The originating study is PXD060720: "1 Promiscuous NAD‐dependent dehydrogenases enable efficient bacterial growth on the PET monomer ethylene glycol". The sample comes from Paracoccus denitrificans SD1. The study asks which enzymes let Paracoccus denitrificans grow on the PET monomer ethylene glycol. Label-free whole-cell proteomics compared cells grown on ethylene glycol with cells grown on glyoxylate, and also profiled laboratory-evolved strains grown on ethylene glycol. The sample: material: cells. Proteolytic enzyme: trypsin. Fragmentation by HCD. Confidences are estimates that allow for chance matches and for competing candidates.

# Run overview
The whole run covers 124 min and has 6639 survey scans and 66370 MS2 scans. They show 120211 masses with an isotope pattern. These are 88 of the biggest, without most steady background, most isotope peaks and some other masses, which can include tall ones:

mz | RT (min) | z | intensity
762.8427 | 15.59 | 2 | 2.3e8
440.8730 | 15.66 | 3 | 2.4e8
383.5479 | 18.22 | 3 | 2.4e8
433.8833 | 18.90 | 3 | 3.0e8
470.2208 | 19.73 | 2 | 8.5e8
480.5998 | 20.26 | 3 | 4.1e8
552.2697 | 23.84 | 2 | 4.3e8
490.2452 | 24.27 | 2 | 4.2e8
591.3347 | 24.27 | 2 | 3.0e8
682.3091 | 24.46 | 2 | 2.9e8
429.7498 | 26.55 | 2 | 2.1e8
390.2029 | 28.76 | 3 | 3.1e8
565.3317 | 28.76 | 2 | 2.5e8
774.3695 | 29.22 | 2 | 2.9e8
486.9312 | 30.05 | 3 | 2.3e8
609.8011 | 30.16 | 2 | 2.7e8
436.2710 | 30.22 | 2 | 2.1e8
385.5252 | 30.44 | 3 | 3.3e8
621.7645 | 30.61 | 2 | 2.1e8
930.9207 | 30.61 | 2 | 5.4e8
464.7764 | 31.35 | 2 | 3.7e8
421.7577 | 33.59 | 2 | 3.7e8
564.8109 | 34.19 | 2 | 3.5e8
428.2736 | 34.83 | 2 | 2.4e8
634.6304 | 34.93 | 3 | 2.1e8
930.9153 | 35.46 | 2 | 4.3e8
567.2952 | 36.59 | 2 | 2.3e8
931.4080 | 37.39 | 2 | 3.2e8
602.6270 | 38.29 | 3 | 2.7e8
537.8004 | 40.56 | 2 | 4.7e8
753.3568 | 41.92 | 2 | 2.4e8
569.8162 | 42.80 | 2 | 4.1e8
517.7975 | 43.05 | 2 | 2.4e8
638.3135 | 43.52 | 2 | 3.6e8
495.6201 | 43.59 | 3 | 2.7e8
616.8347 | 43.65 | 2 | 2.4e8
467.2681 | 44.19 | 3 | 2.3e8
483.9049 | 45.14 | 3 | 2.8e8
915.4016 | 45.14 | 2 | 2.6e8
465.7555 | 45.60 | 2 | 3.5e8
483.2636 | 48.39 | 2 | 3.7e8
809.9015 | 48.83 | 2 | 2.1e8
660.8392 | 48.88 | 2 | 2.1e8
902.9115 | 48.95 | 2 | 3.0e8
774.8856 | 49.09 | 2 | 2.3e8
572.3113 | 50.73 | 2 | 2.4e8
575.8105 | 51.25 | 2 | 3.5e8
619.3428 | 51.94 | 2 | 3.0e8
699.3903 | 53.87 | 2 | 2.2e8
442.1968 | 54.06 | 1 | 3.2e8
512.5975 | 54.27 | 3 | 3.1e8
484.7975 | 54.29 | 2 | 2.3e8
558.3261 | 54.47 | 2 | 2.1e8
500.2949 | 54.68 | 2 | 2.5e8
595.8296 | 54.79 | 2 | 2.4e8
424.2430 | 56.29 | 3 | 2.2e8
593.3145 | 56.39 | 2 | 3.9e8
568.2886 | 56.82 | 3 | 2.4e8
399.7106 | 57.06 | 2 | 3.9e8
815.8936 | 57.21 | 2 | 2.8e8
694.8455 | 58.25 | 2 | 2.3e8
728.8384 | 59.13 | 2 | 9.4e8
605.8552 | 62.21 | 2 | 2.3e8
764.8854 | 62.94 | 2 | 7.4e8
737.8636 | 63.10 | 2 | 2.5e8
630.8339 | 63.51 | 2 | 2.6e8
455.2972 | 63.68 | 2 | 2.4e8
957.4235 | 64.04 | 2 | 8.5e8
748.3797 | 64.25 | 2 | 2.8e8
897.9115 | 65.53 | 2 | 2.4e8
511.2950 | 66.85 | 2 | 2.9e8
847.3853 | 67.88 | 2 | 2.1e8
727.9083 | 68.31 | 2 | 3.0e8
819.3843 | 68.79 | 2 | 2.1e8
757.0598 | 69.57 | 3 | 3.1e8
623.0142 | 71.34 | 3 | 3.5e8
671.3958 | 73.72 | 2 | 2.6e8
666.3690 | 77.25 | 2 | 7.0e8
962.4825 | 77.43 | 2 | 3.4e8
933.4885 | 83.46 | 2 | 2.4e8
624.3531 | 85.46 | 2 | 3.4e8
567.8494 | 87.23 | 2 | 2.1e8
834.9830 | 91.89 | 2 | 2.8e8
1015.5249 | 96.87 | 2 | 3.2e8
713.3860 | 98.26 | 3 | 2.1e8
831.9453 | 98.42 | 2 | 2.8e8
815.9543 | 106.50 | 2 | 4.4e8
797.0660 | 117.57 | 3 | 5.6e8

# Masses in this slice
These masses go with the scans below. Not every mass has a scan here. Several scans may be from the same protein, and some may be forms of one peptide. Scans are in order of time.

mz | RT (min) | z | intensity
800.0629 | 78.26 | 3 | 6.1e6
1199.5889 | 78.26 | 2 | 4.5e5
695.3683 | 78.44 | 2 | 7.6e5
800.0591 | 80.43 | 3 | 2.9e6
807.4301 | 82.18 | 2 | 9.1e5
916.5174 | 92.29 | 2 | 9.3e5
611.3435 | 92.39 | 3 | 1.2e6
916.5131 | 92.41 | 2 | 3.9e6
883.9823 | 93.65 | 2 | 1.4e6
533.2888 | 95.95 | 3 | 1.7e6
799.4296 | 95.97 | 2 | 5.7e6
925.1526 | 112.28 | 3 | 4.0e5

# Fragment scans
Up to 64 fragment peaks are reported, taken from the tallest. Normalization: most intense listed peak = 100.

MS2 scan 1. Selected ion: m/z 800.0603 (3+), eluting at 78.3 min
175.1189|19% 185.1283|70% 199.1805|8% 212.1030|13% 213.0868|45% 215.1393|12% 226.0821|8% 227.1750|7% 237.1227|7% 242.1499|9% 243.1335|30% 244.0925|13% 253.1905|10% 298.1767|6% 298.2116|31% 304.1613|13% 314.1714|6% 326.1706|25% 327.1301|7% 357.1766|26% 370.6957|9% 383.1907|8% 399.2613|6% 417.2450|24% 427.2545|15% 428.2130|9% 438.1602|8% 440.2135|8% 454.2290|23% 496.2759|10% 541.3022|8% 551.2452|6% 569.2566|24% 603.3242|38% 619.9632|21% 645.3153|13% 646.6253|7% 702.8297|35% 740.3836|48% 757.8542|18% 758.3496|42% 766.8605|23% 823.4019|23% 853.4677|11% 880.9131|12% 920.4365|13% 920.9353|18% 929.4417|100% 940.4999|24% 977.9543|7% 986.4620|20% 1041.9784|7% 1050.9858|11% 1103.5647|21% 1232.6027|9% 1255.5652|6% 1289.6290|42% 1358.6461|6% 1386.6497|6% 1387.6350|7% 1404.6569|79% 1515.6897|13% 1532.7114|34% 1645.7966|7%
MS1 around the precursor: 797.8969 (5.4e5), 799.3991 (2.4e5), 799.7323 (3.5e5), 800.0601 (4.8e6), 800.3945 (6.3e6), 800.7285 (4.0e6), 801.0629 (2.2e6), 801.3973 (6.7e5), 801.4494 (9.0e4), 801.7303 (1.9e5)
Annotated peaks: [(929.44, "y(15)²⁺"), (1404.66, "y(11)"), (185.13, "b(2)"), (740.38, "y(5)"), (213.09, "int(PD)"), (758.35, "y(12)-NH3²⁺"), (1289.63, "y(10)"), (603.32, "y(4)"), (702.83, "y(11)²⁺"), (1532.71, "y(12)"), (298.21, "b(3)"), (243.13, "int(IE)"), (357.18, "int(IEN)"), (326.17, "int(PDI)"), (569.26, "int(PDIQN(deam))"), (417.25, "y(3)"), (940.50, "y(7)"), (454.23, "int(IENP)"), (766.86, "y(12)²⁺"), (823.40, "y(13)²⁺"), (1103.56, "y(8)"), (986.46, "y(16)²⁺"), (175.12, "y(1)"), (757.85, "y(12)-H2O²⁺"), (920.94, "y(15)-NH3²⁺"), (427.25, "b(4)"), (244.09, "int(EN)"), (645.32, "y(10)²⁺"), (212.10, "int(NP)"), (920.44, "y(15)-H2O²⁺"), (304.16, "y(2)"), (1515.69, "y(12)-NH3"), (215.14, "int(IE-CO)"), (880.91, "y(14)²⁺"), (853.47, "y(6)"), (1050.99, "y(17)²⁺"), (370.70, "y(5)²⁺"), (242.15, "int(IQ)"), (1232.60, "y(9)"), (440.21, "int(NPDI)"), (226.08, "int(EN-H2O)"), (541.30, "b(5)"), (199.18, "int(LI-CO)"), (1041.98, "y(17)-H2O²⁺"), (227.18, "int(LI)"), (1645.80, "y(13)"), (327.13, "int(NPD)"), (1387.64, "y(11)-NH3"), (977.95, "y(16)-NH3²⁺"), (399.26, "a(4)"), (1386.65, "y(11)-H2O")]
Assignment: ALIENPDIQN(deam)GEYSIHWLER
P(correct): 99%
Protein: Biotin carboxylase (Pden_1271, A1B1I2)

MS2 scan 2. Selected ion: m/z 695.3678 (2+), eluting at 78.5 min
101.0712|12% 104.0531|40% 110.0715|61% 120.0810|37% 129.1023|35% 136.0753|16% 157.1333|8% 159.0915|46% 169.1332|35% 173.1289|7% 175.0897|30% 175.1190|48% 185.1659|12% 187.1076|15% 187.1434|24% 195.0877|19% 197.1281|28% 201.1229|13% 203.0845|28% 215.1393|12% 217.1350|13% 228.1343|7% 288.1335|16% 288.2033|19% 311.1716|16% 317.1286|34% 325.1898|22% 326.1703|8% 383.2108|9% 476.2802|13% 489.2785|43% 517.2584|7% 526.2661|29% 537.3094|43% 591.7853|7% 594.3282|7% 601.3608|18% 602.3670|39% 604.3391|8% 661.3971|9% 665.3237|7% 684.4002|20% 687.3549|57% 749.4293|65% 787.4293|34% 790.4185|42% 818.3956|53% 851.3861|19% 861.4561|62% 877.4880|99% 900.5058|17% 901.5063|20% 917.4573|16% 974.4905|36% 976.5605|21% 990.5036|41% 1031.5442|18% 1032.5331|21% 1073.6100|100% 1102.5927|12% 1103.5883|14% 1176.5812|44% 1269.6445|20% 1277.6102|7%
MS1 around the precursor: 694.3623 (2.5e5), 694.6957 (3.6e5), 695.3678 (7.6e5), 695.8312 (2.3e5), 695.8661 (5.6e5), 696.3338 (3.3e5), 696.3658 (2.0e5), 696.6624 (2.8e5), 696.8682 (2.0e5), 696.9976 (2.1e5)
Annotated peaks: -
Assignment: no confident match

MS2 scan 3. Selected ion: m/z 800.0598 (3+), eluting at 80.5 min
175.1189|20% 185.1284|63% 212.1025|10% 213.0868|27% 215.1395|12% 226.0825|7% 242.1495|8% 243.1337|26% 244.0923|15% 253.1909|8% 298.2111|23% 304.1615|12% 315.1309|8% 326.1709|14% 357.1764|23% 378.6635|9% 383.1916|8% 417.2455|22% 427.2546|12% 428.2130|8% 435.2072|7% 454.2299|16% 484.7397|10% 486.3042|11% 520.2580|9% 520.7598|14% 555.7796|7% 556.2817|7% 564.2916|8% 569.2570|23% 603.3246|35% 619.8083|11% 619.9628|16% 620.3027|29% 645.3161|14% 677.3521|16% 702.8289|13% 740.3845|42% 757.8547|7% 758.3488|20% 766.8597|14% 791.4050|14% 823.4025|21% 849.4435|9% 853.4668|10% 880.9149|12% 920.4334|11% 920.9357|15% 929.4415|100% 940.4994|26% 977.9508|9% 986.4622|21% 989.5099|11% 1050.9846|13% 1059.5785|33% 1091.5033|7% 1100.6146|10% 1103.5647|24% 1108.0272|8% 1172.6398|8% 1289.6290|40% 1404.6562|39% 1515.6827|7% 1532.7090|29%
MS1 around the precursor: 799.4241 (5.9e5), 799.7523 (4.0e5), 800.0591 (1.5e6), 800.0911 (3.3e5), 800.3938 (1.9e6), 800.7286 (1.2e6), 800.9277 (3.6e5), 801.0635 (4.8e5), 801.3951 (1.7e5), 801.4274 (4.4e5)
The same precursor as scan 1, but 2 min later. The peaks in common include that scan's y(11)²⁺, y(12), y(12)²⁺, y(13)²⁺, y(14)²⁺, y(15)²⁺, y(16)²⁺ and y(17)²⁺.
Annotated peaks: [(929.44, "y(15)²⁺"), (185.13, "b(2)"), (740.38, "y(5)"), (1289.63, "y(10)"), (1404.66, "y(11)"), (603.32, "y(4)"), (1532.71, "y(12)"), (213.09, "int(PD)"), (940.50, "y(7)"), (243.13, "int(IE)"), (1103.56, "y(8)"), (569.26, "int(PDIQN(deam))"), (357.18, "int(IEN)"), (298.21, "b(3)"), (417.25, "y(3)"), (986.46, "y(16)²⁺"), (823.40, "y(13)²⁺"), (758.35, "y(12)-NH3²⁺"), (175.12, "y(1)"), (454.23, "int(IENP)"), (244.09, "int(EN)"), (920.94, "y(15)-NH3²⁺"), (766.86, "y(12)²⁺"), (326.17, "int(PDI)"), (645.32, "y(10)²⁺"), (1050.98, "y(17)²⁺"), (702.83, "y(11)²⁺"), (880.91, "y(14)²⁺"), (215.14, "int(IE-CO)"), (304.16, "y(2)"), (427.25, "b(4)"), (920.43, "y(15)-H2O²⁺"), (212.10, "int(NP)"), (853.47, "y(6)"), (977.95, "y(16)-NH3²⁺"), (242.15, "int(IQ)"), (1515.68, "y(12)-NH3"), (757.85, "y(12)-H2O²⁺"), (226.08, "int(EN-H2O)")]
Assignment: ALIENPDIQN(deam)GEYSIHWLER
P(correct): 99%
Protein: Biotin carboxylase (Pden_1271, A1B1I2)

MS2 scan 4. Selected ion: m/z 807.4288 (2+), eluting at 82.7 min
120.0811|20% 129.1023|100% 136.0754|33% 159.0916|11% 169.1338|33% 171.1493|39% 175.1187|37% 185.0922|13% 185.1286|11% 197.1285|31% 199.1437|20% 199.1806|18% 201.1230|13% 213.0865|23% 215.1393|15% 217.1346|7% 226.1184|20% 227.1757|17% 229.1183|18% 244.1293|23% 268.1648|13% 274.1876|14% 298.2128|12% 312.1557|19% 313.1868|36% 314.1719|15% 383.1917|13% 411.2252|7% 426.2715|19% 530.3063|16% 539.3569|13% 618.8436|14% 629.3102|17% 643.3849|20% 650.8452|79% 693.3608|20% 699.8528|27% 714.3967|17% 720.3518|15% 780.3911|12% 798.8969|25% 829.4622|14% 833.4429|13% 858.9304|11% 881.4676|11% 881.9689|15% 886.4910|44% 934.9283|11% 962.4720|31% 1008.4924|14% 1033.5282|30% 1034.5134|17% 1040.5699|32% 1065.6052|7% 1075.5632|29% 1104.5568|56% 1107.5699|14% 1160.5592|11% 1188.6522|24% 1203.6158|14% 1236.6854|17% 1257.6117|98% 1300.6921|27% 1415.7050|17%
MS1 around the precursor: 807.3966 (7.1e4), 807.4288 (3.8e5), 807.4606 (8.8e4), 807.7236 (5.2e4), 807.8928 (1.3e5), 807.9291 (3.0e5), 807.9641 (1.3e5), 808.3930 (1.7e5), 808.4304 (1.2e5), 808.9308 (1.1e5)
Annotated peaks: [(650.85, "y(11)²⁺"), (1104.56, "y(9)"), (886.49, "y(7)"), (171.15, "a(2)"), (175.12, "y(1)"), (1040.57, "y(9)-CH4SO"), (1033.53, "y(8)"), (699.85, "y(12)-NH3²⁺"), (1300.69, "y(11)"), (643.38, "y(5)"), (199.14, "b(2)"), (312.16, "int(VDP)"), (1415.71, "y(12)"), (1236.69, "y(11)-CH4SO"), (530.31, "y(4)"), (314.17, "b(3)"), (829.46, "y(6)"), (618.84, "y(11)-CH4SO²⁺"), (1203.62, "y(10)"), (268.16, "int(PVA)"), (383.19, "int(DPVA)"), (159.09, "immonium W"), (411.23, "b(4)")]
Assignment: VVDPVAM(ox)GWLNQLR
P(correct): 99%
Protein: Uracil-xanthine permease (Pden_1277, A1B1I8)

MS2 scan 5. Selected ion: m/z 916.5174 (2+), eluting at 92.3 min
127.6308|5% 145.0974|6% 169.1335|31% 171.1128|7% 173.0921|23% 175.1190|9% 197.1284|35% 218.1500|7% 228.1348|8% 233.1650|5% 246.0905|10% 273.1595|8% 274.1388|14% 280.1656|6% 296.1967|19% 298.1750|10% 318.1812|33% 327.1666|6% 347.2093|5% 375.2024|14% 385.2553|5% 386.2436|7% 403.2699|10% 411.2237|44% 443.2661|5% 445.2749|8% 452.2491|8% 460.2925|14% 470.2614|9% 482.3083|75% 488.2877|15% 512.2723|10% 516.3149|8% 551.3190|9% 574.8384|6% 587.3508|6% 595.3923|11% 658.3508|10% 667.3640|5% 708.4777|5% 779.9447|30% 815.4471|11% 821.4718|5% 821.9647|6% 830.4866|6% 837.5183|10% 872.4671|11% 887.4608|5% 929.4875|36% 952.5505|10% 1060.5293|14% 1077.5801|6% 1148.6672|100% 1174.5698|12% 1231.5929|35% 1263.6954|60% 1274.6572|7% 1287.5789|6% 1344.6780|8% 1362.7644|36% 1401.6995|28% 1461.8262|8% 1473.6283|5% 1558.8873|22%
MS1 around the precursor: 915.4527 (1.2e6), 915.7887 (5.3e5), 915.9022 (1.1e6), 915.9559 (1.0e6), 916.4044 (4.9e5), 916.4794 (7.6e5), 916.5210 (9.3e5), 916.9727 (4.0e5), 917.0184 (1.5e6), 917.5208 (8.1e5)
Annotated peaks: [(1148.67, "y(10)"), (482.31, "y(4)"), (1263.70, "y(11)"), (411.22, "int(PVVD)"), (1362.76, "y(12)"), (197.13, "int(PV)"), (169.13, "int(PV-CO)"), (779.94, "y(14)²⁺"), (173.09, "b(2)"), (1558.89, "y(14)"), (296.20, "int(PVV)"), (274.14, "b(3)"), (595.39, "y(5)"), (298.18, "int(TPV)"), (837.52, "y(7)"), (952.55, "y(8)"), (470.26, "b(5)"), (551.32, "b(6)-H2O"), (175.12, "y(1)"), (1461.83, "y(13)"), (452.25, "b(5)-H2O"), (280.17, "int(TPV-H2O)"), (145.10, "a(2)"), (574.84, "y(10)²⁺"), (667.36, "int(PVDEIL)"), (708.48, "y(6)"), (385.26, "y(3)"), (821.47, "y(15)-H2O²⁺")]
Assignment: TATPVVDPVDEILPPLR
P(correct): 90%
Protein: Uracil-xanthine permease (Pden_1277, A1B1I8)
Likely co-fragmented peptide: IGFIGLGNMGGPMAANLAK (2+, m/z 916.48): b(2) 171.11, y(2) 218.15, b(3) 318.18, y(4) 445.27, b(5) 488.29, y(5) 516.31, y(6) 587.35, y(8) 815.45, y(9) 872.47, y(10) 929.49, y(11) 1060.53, y(12) 1174.57, y(13) 1231.59, y(14) 1344.68, y(15) 1401.70

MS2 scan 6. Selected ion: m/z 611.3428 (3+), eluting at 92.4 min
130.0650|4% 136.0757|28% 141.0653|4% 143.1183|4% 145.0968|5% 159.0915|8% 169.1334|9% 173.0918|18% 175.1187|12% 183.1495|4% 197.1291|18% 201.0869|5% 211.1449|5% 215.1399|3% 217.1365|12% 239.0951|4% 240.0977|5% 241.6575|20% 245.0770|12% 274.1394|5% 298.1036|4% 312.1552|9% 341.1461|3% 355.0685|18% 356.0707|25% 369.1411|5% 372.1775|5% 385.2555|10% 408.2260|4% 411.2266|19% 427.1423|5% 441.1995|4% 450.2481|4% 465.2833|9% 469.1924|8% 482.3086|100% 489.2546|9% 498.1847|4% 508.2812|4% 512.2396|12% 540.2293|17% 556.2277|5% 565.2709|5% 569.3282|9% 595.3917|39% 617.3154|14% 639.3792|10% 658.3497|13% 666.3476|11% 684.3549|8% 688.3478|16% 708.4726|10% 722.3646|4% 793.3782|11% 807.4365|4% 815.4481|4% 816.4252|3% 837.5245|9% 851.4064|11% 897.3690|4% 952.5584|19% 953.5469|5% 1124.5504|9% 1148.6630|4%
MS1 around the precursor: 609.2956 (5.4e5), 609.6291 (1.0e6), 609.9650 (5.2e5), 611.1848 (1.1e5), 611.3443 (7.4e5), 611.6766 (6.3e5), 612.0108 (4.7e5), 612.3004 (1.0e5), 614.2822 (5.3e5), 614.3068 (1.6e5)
Same neutral mass as scan 5, at another charge and at about the same time. Recurring here: that scan's b(3), y(1), y(3), y(4), y(5), y(6), y(7) and y(10).
Annotated peaks: [(482.31, "y(4)"), (595.39, "y(5)"), (241.66, "y(4)²⁺"), (411.23, "int(PVVD)"), (173.09, "b(2)"), (197.13, "int(PV)"), (175.12, "y(1)"), (245.08, "int(DE)"), (666.35, "b(7)-H2O"), (385.26, "y(3)"), (708.47, "y(6)"), (465.28, "y(4)-NH3"), (837.52, "y(7)"), (569.33, "b(6)"), (169.13, "int(PV-CO)"), (312.16, "int(VDP)"), (1124.55, "b(11)"), (684.35, "b(7)"), (211.14, "int(LP)"), (274.14, "b(3)"), (145.10, "a(2)"), (1148.66, "y(10)"), (441.20, "int(PVDE)"), (183.15, "int(LP-CO)")]
Assignment: TATPVVDPVDEILPPLR
P(correct): 99%
Protein: Uracil-xanthine permease (Pden_1277, A1B1I8)

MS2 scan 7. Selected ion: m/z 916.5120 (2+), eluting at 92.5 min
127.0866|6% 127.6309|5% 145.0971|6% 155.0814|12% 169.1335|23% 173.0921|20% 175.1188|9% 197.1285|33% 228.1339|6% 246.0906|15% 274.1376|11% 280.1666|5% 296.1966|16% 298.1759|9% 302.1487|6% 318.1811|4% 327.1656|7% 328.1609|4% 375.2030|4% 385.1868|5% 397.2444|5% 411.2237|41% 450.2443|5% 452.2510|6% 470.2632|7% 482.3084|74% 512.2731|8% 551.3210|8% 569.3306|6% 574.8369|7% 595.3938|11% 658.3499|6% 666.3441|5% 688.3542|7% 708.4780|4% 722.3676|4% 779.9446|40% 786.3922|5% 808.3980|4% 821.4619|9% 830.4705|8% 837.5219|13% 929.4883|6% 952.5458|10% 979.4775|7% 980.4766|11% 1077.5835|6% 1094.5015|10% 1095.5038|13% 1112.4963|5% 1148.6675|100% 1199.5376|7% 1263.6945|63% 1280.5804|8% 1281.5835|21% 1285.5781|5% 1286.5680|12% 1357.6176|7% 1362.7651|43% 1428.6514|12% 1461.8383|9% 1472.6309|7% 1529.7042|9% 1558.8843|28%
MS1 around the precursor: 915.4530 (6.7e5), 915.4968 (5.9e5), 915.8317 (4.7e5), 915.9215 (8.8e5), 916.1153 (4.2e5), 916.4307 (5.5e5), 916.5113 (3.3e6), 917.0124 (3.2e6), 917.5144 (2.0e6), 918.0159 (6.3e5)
The same neutral mass as scan 6, at another charge and at about the same time. Shared peaks include scan 6's b(3), b(6), y(1), y(4), y(5), y(6), y(7) and y(10).
Annotated peaks: [(1148.67, "y(10)"), (482.31, "y(4)"), (1263.69, "y(11)"), (1362.77, "y(12)"), (411.22, "int(PVVD)"), (779.94, "y(14)²⁺"), (197.13, "int(PV)"), (1558.88, "y(14)"), (169.13, "int(PV-CO)"), (173.09, "b(2)"), (296.20, "int(PVV)"), (837.52, "y(7)"), (155.08, "b(2)-H2O"), (274.14, "b(3)"), (595.39, "y(5)"), (952.55, "y(8)"), (298.18, "int(TPV)"), (175.12, "y(1)"), (1461.84, "y(13)"), (821.46, "y(15)-H2O²⁺"), (830.47, "y(15)²⁺"), (551.32, "b(6)-H2O"), (470.26, "b(5)"), (574.84, "y(10)²⁺"), (145.10, "a(2)"), (569.33, "b(6)"), (452.25, "b(5)-H2O"), (666.34, "b(7)-H2O"), (397.24, "int(TPVV)"), (280.17, "int(TPV-H2O)"), (708.48, "y(6)")]
Assignment: TATPVVDPVDEILPPLR
P(correct): 99%
Protein: Uracil-xanthine permease (Pden_1277, A1B1I8)

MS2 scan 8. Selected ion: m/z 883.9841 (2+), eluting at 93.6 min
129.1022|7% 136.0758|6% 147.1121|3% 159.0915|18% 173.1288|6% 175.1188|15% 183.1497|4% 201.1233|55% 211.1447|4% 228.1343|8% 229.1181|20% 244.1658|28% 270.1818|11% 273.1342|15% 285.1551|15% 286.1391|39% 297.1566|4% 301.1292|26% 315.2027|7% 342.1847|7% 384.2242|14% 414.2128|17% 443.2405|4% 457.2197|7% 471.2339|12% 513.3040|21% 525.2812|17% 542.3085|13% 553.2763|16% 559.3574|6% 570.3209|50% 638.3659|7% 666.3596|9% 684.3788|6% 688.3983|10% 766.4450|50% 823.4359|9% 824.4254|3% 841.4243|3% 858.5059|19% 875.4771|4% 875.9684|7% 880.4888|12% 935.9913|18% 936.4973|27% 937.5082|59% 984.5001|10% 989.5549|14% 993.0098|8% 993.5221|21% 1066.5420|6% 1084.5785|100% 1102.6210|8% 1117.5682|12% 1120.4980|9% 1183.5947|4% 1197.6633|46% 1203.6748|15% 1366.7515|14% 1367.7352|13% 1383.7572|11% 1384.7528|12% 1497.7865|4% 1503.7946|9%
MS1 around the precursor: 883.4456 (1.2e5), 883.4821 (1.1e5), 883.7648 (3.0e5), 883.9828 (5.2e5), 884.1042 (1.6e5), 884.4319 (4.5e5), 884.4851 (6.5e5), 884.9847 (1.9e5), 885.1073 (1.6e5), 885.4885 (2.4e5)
Annotated peaks: [(1084.58, "y(11)"), (937.51, "y(10)"), (766.45, "y(8)"), (570.32, "y(6)"), (244.17, "y(2)"), (301.13, "int(NW)"), (513.30, "y(5)"), (159.09, "immonium W"), (414.21, "int(INW)"), (553.28, "b(5)-NH3"), (273.13, "int(NW-CO)"), (285.16, "int(GIN)"), (384.22, "b(4)"), (880.49, "y(9)"), (471.23, "int(GINW)"), (270.18, "b(3)"), (984.50, "b(9)-NH3"), (666.36, "b(6)-NH3"), (228.13, "int(IN)"), (315.20, "y(3)"), (129.10, "a(2)"), (1497.79, "y(14)"), (875.48, "parent-NH3²⁺"), (147.11, "y(1)")]
Assignment: VGINWIFGNPVGPTAPK
P(correct): 99%
Protein: Uracil-xanthine permease (Pden_1277, A1B1I8)
Likely co-fragmented peptide: DLGMTM(ox)NPQAAHYTLMGIETLGLR (3+, m/z 883.77): y(1) 175.12, b(2) 229.12, b(3) 286.14, y(5) 559.36, y(6) 688.40, y(8) 858.51, y(11) 1203.67, y(13) 1503.79

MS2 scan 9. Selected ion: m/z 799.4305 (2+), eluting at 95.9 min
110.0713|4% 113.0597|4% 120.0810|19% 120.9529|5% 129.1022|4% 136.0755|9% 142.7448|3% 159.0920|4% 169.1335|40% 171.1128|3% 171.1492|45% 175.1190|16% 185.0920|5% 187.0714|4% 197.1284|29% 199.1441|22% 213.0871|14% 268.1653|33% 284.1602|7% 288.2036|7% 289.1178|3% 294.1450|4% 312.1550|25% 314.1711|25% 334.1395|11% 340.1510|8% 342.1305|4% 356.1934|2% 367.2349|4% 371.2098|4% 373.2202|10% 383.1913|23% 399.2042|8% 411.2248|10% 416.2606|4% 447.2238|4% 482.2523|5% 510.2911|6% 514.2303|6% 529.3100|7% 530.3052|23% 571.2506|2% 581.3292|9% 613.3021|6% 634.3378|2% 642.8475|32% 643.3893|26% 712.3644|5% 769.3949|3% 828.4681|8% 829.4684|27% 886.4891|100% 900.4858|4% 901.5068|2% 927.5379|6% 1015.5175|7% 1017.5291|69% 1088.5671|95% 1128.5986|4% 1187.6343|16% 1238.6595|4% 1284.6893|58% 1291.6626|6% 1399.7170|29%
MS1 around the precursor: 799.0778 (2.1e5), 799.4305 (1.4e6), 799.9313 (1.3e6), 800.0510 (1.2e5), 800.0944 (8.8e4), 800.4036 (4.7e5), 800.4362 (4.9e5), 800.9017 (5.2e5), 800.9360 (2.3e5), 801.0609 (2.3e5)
Relative to scan 4, this peptide measures about 16.00 Da lighter. The peaks in common include scan 4's b(2), b(3), b(4), y(1), y(4), y(5), y(6) and y(7). Moved by the same mass, divided by the ion's charge: scan 4's y(8) to 1017.53, y(9) to 1088.57, y(10) to 1187.63, y(11) to 1284.69, y(11)²⁺ to 642.85.
Annotated peaks: [(886.49, "y(7)"), (1088.57, "y(9)"), (1017.53, "y(8)"), (1284.69, "y(11)"), (171.15, "a(2)"), (169.13, "int(PV-CO)"), (268.17, "int(PVA)"), (642.85, "y(11)²⁺"), (1399.72, "y(12)"), (197.13, "int(PV)"), (829.47, "y(6)"), (643.39, "y(5)"), (314.17, "b(3)"), (312.16, "int(VDP)"), (383.19, "int(DPVA)"), (530.31, "y(4)"), (199.14, "b(2)"), (1187.63, "y(10)"), (175.12, "y(1)"), (213.09, "int(DP)"), (411.22, "b(4)"), (581.33, "b(6)"), (399.20, "int(PVAM)"), (288.20, "y(2)"), (510.29, "b(5)"), (712.36, "b(7)"), (185.09, "int(DP-CO)"), (416.26, "y(3)"), (159.09, "immonium W"), (171.11, "int(VA)"), (769.39, "b(8)"), (356.19, "int(LNQ)"), (634.34, "y(11)-NH3²⁺")]
Assignment: VVDPVAMGWLNQLR
P(correct): 99%
Protein: Uracil-xanthine permease (Pden_1277, A1B1I8)

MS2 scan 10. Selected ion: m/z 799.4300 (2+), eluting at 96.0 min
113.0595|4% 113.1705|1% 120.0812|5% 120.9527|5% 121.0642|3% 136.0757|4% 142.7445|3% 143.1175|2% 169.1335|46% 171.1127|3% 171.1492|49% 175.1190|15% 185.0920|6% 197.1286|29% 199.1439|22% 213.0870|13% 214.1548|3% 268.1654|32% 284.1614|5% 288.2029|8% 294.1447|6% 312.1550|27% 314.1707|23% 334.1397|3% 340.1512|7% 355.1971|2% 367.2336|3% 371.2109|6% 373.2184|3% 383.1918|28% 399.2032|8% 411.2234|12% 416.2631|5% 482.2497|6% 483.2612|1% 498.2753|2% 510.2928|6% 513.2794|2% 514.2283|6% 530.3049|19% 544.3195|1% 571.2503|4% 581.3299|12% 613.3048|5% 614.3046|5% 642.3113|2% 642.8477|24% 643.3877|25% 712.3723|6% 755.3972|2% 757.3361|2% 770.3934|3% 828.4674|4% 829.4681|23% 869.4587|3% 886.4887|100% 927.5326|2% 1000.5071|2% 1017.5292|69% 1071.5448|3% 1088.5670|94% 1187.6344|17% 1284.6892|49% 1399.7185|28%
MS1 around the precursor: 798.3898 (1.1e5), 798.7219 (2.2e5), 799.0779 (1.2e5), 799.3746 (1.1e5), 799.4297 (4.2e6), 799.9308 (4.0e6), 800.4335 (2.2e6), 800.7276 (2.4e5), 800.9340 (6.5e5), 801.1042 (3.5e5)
The same precursor as scan 9 and at about the same time. Recurring here: scan 9's y(6), y(7), y(8), y(9), y(10), y(11), y(11)²⁺ and y(12).
Annotated peaks: [(886.49, "y(7)"), (1088.57, "y(9)"), (1017.53, "y(8)"), (171.15, "a(2)"), (1284.69, "y(11)"), (169.13, "int(PV-CO)"), (268.17, "int(PVA)"), (197.13, "int(PV)"), (383.19, "int(DPVA)"), (1399.72, "y(12)"), (312.16, "int(VDP)"), (643.39, "y(5)"), (642.85, "y(11)²⁺"), (314.17, "b(3)"), (829.47, "y(6)"), (199.14, "b(2)"), (530.30, "y(4)"), (1187.63, "y(10)"), (175.12, "y(1)"), (213.09, "int(DP)"), (581.33, "b(6)"), (411.22, "b(4)"), (399.20, "int(PVAM)"), (288.20, "y(2)"), (185.09, "int(DP-CO)"), (510.29, "b(5)"), (712.37, "b(7)"), (416.26, "y(3)"), (171.11, "int(VA)"), (869.46, "y(7)-NH3"), (1071.54, "y(9)-NH3"), (642.31, "int(PVAMGW)"), (513.28, "y(4)-NH3"), (143.12, "int(VA-CO)"), (1000.51, "y(8)-NH3")]
Assignment: VVDPVAMGWLNQLR
P(correct): 99%
Protein: Uracil-xanthine permease (Pden_1277, A1B1I8)

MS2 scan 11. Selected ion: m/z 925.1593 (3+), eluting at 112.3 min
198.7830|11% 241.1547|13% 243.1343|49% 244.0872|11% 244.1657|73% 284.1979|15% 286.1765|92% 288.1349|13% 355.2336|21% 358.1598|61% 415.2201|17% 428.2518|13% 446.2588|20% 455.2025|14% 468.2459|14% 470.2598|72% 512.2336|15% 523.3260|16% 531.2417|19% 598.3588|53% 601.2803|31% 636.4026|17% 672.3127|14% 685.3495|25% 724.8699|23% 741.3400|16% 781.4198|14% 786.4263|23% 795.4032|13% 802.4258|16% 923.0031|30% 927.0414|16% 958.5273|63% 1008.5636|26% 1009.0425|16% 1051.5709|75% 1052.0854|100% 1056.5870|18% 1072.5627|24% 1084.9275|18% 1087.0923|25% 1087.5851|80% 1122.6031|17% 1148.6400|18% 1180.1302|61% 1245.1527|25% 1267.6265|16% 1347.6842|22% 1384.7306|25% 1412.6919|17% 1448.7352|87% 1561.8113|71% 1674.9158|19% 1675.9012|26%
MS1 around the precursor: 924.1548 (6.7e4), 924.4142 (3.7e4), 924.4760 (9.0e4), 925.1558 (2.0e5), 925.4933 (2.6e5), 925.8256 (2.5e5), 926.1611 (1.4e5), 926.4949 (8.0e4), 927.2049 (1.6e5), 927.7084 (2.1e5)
Annotated peaks: -
Assignment: no reliable match
Several fragments fit a peptide of similar m/z: TALEDAASVAGLLITTEAMIAEKPEPK (3+, m/z 923.82): y(2) 244.17, b(3) 286.18, b(4) 415.22, y(4) 470.26, y(5) 598.36, b(6) 601.28

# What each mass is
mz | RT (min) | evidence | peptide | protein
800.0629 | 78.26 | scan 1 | ALIENPDIQN(deam)GEYSIHWLER | Biotin carboxylase (A1B1I2)
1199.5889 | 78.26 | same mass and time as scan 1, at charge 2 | ALIENPDIQN(deam)GEYSIHWLER | Biotin carboxylase (A1B1I2)
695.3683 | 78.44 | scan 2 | no label | -
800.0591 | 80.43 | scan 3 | ALIENPDIQN(deam)GEYSIHWLER | Biotin carboxylase (A1B1I2)
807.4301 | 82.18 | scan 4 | VVDPVAM(ox)GWLNQLR | Uracil-xanthine permease (A1B1I8)
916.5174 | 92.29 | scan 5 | TATPVVDPVDEILPPLR | Uracil-xanthine permease (A1B1I8)
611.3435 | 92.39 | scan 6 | TATPVVDPVDEILPPLR | Uracil-xanthine permease (A1B1I8)
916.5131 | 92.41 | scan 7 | TATPVVDPVDEILPPLR | Uracil-xanthine permease (A1B1I8)
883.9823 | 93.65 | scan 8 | VGINWIFGNPVGPTAPK | Uracil-xanthine permease (A1B1I8)
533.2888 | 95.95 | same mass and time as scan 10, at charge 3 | VVDPVAMGWLNQLR | Uracil-xanthine permease (A1B1I8)
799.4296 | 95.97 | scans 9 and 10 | VVDPVAMGWLNQLR | Uracil-xanthine permease (A1B1I8)
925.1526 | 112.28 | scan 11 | no label | -

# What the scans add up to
- Scans 4, 5, 6, 7, 8, 9 and 10: 3 peptides of Uracil-xanthine permease (Pden_1277, A1B1I8). These scans cover residues 4-20 and 158-188 of its 496 residues.